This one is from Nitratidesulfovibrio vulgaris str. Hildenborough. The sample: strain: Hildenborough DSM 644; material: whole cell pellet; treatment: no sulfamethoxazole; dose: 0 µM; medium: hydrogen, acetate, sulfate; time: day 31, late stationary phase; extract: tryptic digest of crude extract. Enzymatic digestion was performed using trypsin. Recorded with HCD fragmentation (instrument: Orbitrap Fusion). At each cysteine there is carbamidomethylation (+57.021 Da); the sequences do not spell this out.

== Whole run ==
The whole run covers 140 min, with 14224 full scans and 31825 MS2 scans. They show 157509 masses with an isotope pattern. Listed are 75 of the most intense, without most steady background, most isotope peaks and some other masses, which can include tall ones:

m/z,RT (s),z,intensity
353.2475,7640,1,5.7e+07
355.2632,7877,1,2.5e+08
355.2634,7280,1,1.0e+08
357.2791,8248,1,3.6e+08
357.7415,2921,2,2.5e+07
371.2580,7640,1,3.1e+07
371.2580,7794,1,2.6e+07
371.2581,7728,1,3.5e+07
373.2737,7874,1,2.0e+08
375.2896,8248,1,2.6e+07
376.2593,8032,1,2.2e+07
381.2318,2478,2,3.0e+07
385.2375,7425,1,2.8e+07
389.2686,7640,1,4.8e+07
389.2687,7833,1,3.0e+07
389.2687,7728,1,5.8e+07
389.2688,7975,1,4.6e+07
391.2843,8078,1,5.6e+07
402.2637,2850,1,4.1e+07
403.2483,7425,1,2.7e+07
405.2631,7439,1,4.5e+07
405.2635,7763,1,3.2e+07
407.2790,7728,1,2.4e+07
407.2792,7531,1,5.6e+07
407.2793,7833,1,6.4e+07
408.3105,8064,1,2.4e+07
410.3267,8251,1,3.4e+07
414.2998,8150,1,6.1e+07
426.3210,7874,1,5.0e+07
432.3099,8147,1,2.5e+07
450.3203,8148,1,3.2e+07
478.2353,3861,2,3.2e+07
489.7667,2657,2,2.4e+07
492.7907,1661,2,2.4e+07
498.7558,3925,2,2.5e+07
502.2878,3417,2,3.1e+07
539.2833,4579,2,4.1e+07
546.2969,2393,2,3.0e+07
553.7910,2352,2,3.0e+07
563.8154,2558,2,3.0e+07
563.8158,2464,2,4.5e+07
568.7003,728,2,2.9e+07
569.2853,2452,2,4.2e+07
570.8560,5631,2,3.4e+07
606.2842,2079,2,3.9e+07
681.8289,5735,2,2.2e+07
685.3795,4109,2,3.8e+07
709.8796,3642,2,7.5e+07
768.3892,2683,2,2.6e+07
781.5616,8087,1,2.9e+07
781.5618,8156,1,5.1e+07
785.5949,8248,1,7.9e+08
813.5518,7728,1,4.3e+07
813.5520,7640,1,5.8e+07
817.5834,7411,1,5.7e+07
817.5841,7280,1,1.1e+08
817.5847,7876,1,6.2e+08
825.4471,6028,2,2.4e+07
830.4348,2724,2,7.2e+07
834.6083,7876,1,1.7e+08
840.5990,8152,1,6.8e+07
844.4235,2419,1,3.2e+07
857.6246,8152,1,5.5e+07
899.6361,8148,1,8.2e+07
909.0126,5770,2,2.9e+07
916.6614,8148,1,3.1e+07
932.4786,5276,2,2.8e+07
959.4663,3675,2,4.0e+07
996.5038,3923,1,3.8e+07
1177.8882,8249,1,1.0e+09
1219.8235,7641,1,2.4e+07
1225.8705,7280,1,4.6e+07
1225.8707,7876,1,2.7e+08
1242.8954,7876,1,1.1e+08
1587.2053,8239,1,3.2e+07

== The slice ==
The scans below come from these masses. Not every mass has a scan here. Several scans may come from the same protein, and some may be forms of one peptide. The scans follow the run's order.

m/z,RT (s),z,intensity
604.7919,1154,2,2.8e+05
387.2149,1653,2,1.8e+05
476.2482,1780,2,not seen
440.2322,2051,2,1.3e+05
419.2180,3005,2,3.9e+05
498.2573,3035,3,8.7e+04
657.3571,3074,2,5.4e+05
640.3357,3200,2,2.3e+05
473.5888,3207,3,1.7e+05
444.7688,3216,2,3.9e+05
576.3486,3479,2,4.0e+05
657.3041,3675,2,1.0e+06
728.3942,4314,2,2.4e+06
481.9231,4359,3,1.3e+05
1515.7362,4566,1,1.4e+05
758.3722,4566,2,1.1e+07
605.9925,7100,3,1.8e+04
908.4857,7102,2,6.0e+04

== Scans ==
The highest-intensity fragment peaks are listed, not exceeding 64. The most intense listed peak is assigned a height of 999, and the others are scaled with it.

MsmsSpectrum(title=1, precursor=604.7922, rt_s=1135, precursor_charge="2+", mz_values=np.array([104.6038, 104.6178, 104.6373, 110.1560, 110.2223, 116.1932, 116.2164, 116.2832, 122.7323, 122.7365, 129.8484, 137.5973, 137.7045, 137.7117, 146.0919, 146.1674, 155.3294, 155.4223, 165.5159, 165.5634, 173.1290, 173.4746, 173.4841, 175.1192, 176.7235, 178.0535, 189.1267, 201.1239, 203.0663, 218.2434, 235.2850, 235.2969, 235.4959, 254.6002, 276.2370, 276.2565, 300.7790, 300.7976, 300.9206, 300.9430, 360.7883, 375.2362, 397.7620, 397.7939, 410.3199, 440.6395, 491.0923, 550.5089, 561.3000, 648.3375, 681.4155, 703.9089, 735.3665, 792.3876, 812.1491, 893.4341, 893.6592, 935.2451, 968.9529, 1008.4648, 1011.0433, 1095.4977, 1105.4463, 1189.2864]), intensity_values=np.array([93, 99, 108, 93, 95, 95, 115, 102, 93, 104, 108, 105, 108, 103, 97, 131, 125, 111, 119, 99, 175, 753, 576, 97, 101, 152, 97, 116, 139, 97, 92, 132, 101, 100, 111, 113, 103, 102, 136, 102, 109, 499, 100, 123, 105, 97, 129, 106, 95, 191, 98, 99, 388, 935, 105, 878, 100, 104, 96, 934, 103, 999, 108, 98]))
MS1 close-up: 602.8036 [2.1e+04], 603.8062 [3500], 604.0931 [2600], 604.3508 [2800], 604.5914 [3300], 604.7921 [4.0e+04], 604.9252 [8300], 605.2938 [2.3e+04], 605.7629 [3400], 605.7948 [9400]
Potential peptides:
* ISDTGSSADSIR | firm, 99%
Ion assignments:
m/z 175.1192: y1
m/z 375.2362: y3
m/z 561.3000: y5
m/z 648.3375: y6
m/z 735.3665: y7
m/z 792.3876: y8
m/z 893.4341: y9
m/z 1008.4648: y10
m/z 1095.4977: y11
m/z 201.1239: b2
m/z 173.1290: a2
m/z 203.0663: int SD

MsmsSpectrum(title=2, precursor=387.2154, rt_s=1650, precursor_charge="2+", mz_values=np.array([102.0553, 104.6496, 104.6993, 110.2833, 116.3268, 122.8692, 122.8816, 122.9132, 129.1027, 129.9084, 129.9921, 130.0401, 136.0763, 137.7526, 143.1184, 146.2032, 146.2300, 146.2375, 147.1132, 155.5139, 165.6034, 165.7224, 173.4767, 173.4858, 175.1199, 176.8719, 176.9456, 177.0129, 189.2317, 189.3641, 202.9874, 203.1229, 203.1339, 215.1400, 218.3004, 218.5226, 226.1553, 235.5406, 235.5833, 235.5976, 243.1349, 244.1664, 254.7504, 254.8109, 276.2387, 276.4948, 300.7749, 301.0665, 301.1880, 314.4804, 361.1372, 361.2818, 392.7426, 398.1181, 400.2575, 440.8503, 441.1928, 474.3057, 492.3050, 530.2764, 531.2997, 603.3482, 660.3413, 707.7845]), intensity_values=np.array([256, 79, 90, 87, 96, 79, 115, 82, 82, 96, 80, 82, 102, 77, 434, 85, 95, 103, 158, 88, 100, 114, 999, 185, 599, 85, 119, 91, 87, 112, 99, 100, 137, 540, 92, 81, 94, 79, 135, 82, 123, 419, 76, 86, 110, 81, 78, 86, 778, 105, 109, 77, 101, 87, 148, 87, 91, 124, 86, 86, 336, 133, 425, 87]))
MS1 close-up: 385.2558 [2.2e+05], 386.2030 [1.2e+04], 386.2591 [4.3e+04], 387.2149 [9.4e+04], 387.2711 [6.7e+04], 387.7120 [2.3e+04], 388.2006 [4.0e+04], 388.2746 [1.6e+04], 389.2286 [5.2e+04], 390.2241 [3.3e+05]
Potential peptides:
* LEMVGPK | firm, 99%
Ion assignments:
m/z 147.1132: y1
m/z 244.1664: y2
m/z 301.1880: y3
m/z 400.2575: y4
m/z 531.2997: y5
m/z 660.3413: y6
m/z 243.1349: b2
m/z 129.1027: y1-H2O
m/z 226.1553: y2-H2O
m/z 215.1400: a2
m/z 102.0553: imm(E)

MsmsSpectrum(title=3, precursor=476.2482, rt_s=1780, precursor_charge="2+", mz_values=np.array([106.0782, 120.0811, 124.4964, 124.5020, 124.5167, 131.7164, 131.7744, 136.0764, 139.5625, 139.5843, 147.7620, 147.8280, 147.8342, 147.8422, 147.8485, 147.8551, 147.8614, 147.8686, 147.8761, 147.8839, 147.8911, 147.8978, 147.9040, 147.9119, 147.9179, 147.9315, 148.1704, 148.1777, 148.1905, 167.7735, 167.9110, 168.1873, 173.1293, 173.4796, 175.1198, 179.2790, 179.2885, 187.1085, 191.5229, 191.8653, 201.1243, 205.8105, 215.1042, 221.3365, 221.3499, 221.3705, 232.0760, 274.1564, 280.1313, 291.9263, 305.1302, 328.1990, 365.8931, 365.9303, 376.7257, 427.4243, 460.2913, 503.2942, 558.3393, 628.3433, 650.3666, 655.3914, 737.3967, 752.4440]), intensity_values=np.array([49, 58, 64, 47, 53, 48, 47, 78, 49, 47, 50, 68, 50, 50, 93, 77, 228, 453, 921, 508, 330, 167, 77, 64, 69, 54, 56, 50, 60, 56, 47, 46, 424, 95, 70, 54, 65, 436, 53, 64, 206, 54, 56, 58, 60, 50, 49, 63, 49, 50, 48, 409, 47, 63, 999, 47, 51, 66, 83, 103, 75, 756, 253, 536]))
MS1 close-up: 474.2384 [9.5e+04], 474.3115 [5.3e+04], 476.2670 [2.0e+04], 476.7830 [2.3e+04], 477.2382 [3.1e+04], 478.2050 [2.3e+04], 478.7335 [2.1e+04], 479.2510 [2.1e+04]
Potential peptides:
* DVSFTVQR | good, 90%
Ion assignments:
m/z 175.1198: y1
m/z 503.2942: y4
m/z 650.3666: y5
m/z 737.3967: y6
m/z 215.1042: b2
m/z 187.1085: a2
m/z 120.0811: imm(F)

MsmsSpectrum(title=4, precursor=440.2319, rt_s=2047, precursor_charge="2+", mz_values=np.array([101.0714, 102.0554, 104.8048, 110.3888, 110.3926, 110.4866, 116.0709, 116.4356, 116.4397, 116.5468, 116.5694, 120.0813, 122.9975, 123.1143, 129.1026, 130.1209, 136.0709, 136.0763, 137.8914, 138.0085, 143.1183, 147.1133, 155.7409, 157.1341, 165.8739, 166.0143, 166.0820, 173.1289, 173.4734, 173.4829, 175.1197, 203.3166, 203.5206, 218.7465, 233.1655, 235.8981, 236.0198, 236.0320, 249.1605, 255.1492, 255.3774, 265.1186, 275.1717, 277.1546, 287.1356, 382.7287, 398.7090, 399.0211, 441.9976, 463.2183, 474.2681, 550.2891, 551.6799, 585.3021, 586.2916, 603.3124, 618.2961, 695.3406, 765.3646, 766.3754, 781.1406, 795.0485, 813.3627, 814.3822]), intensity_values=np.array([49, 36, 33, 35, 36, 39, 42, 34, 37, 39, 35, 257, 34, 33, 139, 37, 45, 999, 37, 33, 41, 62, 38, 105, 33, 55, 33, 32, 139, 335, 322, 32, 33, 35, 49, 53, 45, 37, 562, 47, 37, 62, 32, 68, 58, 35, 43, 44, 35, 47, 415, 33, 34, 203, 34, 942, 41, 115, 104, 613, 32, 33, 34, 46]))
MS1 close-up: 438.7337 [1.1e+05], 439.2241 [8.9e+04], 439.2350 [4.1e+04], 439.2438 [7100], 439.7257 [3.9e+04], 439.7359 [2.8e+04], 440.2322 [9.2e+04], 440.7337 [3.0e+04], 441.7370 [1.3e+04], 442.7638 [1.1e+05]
Potential peptides:
* LYEGLER | firm, 99%
Ion assignments:
m/z 175.1197: y1
m/z 474.2681: y4
m/z 603.3124: y5
m/z 766.3754: y6
m/z 277.1546: b2
m/z 463.2183: b4
m/z 287.1356: y2-NH3
m/z 585.3021: y5-H2O
m/z 586.2916: y5-NH3
m/z 249.1605: a2
m/z 102.0554: imm(E)
m/z 136.0763: imm(Y)

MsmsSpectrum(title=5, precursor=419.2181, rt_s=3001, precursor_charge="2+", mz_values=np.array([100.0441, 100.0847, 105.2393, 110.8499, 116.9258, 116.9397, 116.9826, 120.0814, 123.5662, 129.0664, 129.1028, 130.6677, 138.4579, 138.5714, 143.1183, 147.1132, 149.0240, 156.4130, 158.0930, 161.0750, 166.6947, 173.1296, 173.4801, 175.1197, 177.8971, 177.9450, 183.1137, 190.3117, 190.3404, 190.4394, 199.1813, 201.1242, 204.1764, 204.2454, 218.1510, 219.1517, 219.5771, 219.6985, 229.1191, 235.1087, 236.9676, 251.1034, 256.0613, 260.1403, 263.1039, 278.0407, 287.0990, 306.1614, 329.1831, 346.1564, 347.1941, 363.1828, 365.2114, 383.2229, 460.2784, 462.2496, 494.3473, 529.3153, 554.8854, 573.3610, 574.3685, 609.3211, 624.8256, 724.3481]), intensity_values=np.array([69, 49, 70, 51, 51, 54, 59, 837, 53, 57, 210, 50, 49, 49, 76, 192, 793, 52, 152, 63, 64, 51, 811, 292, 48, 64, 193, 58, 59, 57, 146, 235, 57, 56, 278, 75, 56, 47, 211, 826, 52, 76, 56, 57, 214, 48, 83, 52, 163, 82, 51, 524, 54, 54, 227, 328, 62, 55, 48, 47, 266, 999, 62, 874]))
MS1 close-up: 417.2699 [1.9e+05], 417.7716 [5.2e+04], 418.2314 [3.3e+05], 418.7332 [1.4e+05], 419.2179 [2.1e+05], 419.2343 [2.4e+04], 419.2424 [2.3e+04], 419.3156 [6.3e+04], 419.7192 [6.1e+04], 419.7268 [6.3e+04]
Potential peptides:
* IDFVGMR | firm, 99%
Ion assignments:
m/z 175.1197: y1
m/z 306.1614: y2
m/z 363.1828: y3
m/z 462.2496: y4
m/z 609.3211: y5
m/z 724.3481: y6
m/z 229.1191: b2
m/z 158.0930: y1-NH3
m/z 346.1564: y3-NH3
m/z 201.1242: a2
m/z 235.1087: int DF-CO
m/z 263.1039: int DF
m/z 120.0814: imm(F)

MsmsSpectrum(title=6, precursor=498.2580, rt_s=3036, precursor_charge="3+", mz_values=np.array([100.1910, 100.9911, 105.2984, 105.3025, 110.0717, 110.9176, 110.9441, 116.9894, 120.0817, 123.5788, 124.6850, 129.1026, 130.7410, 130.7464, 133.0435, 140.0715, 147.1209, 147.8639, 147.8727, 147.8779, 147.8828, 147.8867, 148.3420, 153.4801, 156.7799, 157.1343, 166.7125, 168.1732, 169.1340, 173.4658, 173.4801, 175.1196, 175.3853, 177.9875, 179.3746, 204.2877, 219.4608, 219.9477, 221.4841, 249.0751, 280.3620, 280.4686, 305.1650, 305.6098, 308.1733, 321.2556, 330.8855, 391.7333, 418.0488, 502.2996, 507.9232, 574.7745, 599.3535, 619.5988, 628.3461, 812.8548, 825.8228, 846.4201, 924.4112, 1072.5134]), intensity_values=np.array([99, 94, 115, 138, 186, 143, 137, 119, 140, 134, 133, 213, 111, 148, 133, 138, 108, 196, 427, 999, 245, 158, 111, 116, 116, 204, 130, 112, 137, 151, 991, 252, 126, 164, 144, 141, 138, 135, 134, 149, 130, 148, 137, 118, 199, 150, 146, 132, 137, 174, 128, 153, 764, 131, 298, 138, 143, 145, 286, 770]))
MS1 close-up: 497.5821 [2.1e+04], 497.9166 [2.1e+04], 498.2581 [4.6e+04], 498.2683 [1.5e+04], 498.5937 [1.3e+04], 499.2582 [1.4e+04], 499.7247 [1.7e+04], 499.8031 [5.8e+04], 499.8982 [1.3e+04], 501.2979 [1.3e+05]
Potential peptides:
* IAVHPECSPEVVR | fair, 80%
* none of these | speculative, 20%
Ion assignments:
m/z 175.1196: y1
m/z 502.2996: y4
m/z 599.3535: y5
m/z 846.4201: y7
m/z 1072.5134: y9
m/z 157.1343: a2
m/z 308.1733: int AVH
m/z 110.0717: imm(H)
m/z 133.0435: imm(C(cam))

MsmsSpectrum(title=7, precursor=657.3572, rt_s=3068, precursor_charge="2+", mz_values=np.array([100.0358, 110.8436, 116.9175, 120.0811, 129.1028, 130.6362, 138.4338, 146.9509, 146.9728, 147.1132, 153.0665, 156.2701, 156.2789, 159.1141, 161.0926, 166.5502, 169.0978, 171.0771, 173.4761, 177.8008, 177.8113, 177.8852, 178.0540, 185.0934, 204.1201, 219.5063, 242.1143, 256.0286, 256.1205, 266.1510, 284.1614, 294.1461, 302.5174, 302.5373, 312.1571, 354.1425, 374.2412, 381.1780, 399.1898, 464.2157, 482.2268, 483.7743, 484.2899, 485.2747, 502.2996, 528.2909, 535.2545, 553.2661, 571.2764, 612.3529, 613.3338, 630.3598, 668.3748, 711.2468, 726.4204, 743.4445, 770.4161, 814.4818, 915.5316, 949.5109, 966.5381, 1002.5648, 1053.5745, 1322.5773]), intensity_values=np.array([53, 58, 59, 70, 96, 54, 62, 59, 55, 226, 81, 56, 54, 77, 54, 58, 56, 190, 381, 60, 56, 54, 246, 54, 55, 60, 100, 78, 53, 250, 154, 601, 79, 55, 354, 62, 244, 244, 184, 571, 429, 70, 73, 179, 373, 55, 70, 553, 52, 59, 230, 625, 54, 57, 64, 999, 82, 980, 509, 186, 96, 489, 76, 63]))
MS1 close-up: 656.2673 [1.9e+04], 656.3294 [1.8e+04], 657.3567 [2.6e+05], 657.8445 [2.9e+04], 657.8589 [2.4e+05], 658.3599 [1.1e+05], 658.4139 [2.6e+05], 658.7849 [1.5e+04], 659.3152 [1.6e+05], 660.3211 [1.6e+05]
Potential peptides:
* [Gln->pyro-Glu]-QTVSTALQQNLK | firm, 99%
Ion assignments:
m/z 147.1132: y1
m/z 374.2412: y3
m/z 502.2996: y4
m/z 630.3598: y5
m/z 743.4445: y6
m/z 814.4818: y7
m/z 915.5316: y8
m/z 1002.5648: y9
m/z 312.1571: b3
m/z 399.1898: b4
m/z 571.2764: b6
m/z 129.1028: y1-H2O
m/z 484.2899: y4-H2O
m/z 485.2747: y4-NH3
m/z 613.3338: y5-NH3
m/z 726.4204: y6-NH3
m/z 294.1461: b3-H2O
m/z 381.1780: b4-H2O
m/z 482.2268: b5-H2O
m/z 553.2661: b6-H2O
m/z 185.0934: a2
m/z 284.1614: a3

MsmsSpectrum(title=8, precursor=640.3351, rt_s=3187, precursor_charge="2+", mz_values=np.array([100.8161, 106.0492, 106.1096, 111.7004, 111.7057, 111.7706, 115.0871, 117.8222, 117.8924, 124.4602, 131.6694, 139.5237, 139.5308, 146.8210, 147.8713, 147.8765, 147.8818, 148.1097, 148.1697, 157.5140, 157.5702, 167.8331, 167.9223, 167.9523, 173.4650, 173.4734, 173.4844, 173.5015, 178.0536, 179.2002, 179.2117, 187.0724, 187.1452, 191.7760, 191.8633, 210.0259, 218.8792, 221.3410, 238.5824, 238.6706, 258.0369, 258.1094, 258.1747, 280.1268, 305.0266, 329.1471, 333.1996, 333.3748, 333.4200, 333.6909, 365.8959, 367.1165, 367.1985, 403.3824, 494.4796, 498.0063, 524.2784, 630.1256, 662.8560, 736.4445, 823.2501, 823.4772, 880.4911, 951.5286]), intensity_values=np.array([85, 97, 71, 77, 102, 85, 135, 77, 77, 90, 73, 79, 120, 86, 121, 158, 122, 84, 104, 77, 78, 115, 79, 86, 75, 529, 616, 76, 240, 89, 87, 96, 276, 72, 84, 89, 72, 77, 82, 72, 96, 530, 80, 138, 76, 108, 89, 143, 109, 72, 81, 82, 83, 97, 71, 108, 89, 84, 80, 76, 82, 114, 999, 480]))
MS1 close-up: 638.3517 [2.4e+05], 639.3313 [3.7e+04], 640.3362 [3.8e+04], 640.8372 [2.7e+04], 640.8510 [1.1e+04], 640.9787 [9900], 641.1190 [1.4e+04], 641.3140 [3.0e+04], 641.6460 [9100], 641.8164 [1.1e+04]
Potential peptides:
* AADAAGSTSFLIR | good, 90%
Ion assignments:
m/z 736.4445: y6
m/z 823.4772: y7
m/z 880.4911: y8
m/z 951.5286: y9
m/z 258.1094: b3
m/z 329.1471: b4
m/z 115.0871: a2

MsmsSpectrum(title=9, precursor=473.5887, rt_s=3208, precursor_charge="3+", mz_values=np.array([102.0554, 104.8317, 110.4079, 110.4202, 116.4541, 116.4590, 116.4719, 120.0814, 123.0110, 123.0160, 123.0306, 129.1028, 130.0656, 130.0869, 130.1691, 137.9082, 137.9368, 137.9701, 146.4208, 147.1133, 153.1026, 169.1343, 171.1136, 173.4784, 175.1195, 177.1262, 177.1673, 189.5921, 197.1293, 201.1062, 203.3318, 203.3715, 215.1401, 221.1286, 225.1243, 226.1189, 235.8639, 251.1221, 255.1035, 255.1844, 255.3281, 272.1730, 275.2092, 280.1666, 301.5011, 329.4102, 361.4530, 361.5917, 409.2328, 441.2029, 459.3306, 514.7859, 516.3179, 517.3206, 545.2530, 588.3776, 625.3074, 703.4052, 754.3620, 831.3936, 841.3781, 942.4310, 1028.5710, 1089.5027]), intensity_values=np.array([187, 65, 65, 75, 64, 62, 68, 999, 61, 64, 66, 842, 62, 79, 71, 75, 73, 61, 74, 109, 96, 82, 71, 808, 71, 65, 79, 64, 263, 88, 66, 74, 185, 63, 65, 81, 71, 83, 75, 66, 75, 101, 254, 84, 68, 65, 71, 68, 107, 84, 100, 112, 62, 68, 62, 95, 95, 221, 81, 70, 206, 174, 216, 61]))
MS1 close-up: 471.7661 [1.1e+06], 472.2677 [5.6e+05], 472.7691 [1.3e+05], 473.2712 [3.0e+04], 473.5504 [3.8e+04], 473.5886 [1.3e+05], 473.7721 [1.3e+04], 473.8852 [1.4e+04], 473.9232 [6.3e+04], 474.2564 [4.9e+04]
Potential peptides:
* FDKPVEDEAIKK | firm, 99%
Ion assignments:
m/z 147.1133: y1
m/z 275.2092: y2
m/z 459.3306: y4
m/z 588.3776: y5
m/z 703.4052: y6
m/z 1028.5710: y9
m/z 514.7859: y9++
m/z 831.3936: b7
m/z 129.1028: y1-H2O
m/z 130.0869: y1-NH3
m/z 942.4310: b8-H2O
m/z 441.2029: int PVED
m/z 102.0554: imm(E)
m/z 120.0814: imm(F)

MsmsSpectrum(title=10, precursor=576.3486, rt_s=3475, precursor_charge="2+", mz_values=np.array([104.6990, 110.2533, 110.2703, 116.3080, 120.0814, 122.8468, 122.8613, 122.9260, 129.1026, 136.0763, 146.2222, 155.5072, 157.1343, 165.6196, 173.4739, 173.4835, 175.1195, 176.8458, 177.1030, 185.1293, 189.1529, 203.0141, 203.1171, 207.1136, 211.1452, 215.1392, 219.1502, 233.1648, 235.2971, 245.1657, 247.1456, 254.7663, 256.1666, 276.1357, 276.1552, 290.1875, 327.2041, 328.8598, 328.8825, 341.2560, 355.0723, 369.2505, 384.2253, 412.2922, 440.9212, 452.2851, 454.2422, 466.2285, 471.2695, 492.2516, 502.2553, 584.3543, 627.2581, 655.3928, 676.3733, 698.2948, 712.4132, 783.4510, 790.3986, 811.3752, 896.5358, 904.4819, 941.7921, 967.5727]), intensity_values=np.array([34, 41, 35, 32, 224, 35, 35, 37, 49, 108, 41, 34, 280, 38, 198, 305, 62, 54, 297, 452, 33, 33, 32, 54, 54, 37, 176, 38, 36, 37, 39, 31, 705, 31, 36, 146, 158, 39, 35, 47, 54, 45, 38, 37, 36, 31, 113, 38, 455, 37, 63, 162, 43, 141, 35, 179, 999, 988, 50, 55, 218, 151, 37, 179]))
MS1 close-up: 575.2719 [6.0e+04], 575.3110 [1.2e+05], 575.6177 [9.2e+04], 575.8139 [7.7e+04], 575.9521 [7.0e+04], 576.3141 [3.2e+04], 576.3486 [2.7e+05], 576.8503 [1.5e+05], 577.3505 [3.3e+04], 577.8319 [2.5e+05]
Potential peptides:
* ALALAGALPAGAR | firm, 99%
Ion assignments:
m/z 175.1195: y1
m/z 471.2695: y5
m/z 584.3543: y6
m/z 655.3928: y7
m/z 712.4132: y8
m/z 783.4510: y9
m/z 896.5358: y10
m/z 967.5727: y11
m/z 185.1293: b2
m/z 256.1666: b3
m/z 369.2505: b4
m/z 454.2422: y5-NH3
m/z 157.1343: a2
m/z 341.2560: a4
m/z 211.1452: int LP

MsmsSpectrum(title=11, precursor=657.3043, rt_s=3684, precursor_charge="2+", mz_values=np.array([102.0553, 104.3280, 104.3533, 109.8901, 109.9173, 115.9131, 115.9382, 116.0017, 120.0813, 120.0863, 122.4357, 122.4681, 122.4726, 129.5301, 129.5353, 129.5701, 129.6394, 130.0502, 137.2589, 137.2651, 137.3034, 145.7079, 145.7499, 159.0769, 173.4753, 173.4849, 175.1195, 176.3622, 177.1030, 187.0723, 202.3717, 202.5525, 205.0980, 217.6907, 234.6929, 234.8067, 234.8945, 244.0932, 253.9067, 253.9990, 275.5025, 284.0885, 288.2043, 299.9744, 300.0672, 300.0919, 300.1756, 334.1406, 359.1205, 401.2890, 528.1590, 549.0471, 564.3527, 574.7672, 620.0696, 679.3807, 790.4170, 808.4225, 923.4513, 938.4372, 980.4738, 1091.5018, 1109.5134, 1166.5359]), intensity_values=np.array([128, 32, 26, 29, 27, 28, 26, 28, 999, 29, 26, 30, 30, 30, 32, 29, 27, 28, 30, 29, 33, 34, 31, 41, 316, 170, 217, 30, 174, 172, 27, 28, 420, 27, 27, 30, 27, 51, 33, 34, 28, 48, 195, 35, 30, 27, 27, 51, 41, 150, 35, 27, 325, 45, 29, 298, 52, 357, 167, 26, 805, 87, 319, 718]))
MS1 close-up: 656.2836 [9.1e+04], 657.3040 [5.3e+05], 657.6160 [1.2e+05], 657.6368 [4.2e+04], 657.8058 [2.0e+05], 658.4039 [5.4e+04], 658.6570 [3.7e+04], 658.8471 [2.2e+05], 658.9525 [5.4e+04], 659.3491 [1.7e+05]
Potential peptides:
* FGEGDEDYLIR | firm, 99%
Ion assignments:
m/z 175.1195: y1
m/z 288.2043: y2
m/z 401.2890: y3
m/z 564.3527: y4
m/z 679.3807: y5
m/z 808.4225: y6
m/z 923.4513: y7
m/z 980.4738: y8
m/z 1109.5134: y9
m/z 1166.5359: y10
m/z 205.0980: b2
m/z 334.1406: b3
m/z 790.4170: y6-H2O
m/z 1091.5018: y9-H2O
m/z 574.7672: y10-H2O++
m/z 177.1030: a2
m/z 159.0769: int GE-CO
m/z 187.0723: int GE
m/z 244.0932: int GEG
m/z 359.1205: int GEGD
m/z 102.0553: imm(E)
m/z 120.0813: imm(F)

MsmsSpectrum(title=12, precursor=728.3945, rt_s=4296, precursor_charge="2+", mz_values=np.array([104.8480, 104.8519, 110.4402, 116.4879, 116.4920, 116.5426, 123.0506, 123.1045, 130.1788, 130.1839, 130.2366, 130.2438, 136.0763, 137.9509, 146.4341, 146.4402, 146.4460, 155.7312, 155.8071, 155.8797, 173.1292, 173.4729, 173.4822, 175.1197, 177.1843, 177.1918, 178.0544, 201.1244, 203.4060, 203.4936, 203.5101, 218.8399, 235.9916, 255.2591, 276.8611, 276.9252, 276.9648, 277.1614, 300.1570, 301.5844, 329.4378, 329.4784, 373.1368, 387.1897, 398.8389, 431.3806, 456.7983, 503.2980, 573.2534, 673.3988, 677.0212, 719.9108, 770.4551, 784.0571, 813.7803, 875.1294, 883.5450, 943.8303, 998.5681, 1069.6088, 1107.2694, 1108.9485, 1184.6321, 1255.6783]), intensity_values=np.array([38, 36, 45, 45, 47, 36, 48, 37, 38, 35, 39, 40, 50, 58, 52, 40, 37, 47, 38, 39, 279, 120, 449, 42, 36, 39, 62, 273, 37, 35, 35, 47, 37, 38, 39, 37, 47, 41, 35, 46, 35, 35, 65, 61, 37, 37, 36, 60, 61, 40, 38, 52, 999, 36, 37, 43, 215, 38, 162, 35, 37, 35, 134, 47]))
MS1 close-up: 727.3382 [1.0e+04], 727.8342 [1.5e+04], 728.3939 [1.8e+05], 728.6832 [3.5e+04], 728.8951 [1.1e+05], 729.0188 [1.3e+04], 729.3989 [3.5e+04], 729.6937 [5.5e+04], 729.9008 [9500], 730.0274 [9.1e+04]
Potential peptides:
* SLADADLPGLSIQR | firm, 99%
Ion assignments:
m/z 175.1197: y1
m/z 503.2980: y4
m/z 673.3988: y6
m/z 770.4551: y7
m/z 883.5450: y8
m/z 998.5681: y9
m/z 1069.6088: y10
m/z 1184.6321: y11
m/z 1255.6783: y12
m/z 201.1244: b2
m/z 387.1897: b4
m/z 573.2534: b6
m/z 173.1292: a2
m/z 300.1570: int LAD
m/z 373.1368: int ADAD

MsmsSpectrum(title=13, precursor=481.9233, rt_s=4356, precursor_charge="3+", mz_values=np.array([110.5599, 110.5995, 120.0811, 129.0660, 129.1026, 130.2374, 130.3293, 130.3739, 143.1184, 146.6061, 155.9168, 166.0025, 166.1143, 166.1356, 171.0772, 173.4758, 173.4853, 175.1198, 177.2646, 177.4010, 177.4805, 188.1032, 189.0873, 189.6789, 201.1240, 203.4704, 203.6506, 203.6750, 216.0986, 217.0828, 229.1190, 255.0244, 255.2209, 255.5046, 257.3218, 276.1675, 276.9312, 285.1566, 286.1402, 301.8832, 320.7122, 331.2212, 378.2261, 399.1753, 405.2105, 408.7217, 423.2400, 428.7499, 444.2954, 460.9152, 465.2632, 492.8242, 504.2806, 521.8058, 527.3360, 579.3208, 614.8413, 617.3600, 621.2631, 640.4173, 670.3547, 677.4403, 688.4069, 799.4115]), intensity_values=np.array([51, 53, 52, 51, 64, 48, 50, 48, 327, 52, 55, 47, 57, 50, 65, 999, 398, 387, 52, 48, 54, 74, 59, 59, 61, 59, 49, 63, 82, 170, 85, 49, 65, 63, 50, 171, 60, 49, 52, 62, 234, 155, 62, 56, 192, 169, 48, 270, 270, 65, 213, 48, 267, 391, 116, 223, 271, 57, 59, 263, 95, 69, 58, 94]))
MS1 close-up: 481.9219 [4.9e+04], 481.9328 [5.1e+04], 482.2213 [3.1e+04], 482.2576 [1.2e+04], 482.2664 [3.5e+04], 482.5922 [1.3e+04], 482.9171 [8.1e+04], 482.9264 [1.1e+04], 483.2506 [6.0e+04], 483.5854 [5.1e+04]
Potential peptides:
* NTADLLGIAEDRR | firm, 99%
Ion assignments:
m/z 175.1198: y1
m/z 331.2212: y2
m/z 166.1143: y2++
m/z 408.7217: y7++
m/z 465.2632: y8++
m/z 521.8058: y9++
m/z 579.3208: y10++
m/z 614.8413: y11++
m/z 216.0986: b2
m/z 799.4115: y7-NH3
m/z 188.1032: a2

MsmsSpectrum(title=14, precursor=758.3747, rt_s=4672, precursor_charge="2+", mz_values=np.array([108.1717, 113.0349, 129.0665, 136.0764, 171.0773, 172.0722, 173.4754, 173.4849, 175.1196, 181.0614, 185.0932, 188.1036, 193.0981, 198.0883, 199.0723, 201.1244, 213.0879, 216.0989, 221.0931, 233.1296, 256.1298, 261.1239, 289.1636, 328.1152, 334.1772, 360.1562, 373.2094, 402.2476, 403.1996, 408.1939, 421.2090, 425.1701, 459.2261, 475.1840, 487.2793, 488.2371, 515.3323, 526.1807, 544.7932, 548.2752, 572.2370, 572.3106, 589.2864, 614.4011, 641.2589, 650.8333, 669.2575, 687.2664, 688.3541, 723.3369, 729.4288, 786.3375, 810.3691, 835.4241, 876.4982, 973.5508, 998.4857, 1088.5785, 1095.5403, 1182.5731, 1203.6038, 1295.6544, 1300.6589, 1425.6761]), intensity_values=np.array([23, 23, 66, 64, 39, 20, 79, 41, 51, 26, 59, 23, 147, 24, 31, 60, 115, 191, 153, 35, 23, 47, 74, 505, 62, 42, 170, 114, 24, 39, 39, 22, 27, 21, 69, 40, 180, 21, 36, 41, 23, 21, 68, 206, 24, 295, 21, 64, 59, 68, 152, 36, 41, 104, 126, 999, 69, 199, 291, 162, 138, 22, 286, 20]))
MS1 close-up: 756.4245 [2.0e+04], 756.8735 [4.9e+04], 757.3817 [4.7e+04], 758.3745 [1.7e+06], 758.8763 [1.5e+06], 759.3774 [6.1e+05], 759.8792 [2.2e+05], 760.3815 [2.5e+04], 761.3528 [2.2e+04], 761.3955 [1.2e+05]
Potential peptides:
* TNPDDPFDVIINR | firm, 99%
Ion assignments:
m/z 175.1196: y1
m/z 289.1636: y2
m/z 402.2476: y3
m/z 515.3323: y4
m/z 614.4011: y5
m/z 729.4288: y6
m/z 876.4982: y7
m/z 973.5508: y8
m/z 487.2793: y8++
m/z 1088.5785: y9
m/z 544.7932: y9++
m/z 1203.6038: y10
m/z 1300.6589: y11
m/z 650.8333: y11++
m/z 216.0989: b2
m/z 198.0883: b2-H2O
m/z 199.0723: b2-NH3
m/z 526.1807: b5-NH3
m/z 188.1036: a2
m/z 185.0932: int PD-CO
m/z 213.0879: int PD
m/z 328.1152: int PDD
m/z 360.1562: int DPF
m/z 425.1701: int PDDP
m/z 459.2261: int PFDV
m/z 475.1840: int DDPF
m/z 572.2370: int PDDPF
m/z 572.3106: int PFDVI
m/z 687.2664: int PDDPFD

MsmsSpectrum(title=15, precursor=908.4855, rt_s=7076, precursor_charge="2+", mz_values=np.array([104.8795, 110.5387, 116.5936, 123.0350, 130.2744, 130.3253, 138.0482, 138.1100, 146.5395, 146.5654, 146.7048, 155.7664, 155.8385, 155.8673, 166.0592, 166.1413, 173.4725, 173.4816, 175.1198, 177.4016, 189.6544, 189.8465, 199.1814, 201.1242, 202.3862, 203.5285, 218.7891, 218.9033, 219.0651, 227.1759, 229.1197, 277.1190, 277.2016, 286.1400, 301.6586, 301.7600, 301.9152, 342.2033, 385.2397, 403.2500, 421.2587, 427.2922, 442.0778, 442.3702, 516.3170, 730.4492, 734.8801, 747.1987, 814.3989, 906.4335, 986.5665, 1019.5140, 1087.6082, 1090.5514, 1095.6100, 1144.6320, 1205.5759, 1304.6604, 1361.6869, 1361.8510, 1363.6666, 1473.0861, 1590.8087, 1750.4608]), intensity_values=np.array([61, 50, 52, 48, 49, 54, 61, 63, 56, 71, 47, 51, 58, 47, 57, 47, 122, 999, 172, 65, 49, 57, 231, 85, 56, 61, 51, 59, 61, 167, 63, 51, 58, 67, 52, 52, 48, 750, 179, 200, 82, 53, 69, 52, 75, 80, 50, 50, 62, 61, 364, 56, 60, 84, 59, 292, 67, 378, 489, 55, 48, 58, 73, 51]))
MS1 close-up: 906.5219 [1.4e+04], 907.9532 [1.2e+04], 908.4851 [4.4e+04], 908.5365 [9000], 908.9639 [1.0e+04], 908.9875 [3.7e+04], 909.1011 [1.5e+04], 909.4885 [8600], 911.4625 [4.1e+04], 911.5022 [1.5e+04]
Potential peptides:
* ILDIGCGTGAQTLDLLR | firm, 99%
Ion assignments:
m/z 175.1198: y1
m/z 516.3170: y4
m/z 730.4492: y6
m/z 986.5665: y9
m/z 1087.6082: y10
m/z 1144.6320: y11
m/z 1304.6604: y12
m/z 1361.6869: y13
m/z 227.1759: b2
m/z 342.2033: b3
m/z 199.1814: a2
m/z 201.1242: int LD-CO
m/z 229.1197: int LD
m/z 286.1400: int DIG

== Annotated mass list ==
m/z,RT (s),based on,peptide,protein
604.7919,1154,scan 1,ISDTGSSADSIR,secF
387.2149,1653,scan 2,LEMVGPK,secF
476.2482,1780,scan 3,DVSFTVQR,secF
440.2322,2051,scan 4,LYEGLER,Methyltransferase domain-containing protein (Q72BT5)
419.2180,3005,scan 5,IDFVGMR,secF
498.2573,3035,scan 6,IAVHPECSPEVVR (uncertain),"nadA, if the peptide is right"
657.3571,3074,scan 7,[Gln->pyro-Glu]-QTVSTALQQNLK,secF
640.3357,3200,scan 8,AADAAGSTSFLIR,nadA
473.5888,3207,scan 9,FDKPVEDEAIKK,secF
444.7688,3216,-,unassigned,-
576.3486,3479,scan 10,ALALAGALPAGAR,Methyltransferase domain-containing protein (Q72BT5)
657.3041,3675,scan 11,FGEGDEDYLIR,secF
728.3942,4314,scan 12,SLADADLPGLSIQR,secF
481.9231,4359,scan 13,NTADLLGIAEDRR,nadA
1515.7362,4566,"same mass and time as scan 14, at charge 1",TNPDDPFDVIINR,secF
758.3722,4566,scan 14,TNPDDPFDVIINR,secF
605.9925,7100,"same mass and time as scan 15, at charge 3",ILDIGCGTGAQTLDLLR,Methyltransferase domain-containing protein (Q72BT5)
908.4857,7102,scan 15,ILDIGCGTGAQTLDLLR,Methyltransferase domain-containing protein (Q72BT5)

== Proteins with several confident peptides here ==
- Scans 1, 2, 3, 5, 7, 9, 11, 12 and 14: 9 peptides of Protein-export membrane protein SecF (secF, Q72B21). These scans cover residues 12-18, 58-133 and 269-281 of its 362 residues.
- Scans 4, 10 and 15: 3 peptides of Methyltransferase domain-containing protein (DVU_1549, Q72BT5). These scans cover residues 7-13 and 25-54 of its 250 residues.
- Scans 8 and 13: 2 peptides of quinolinate synthase (nadA, Q72B30). These scans cover residues 180-192 and 257-269 of its 358 residues. Scan 6 may belong here too.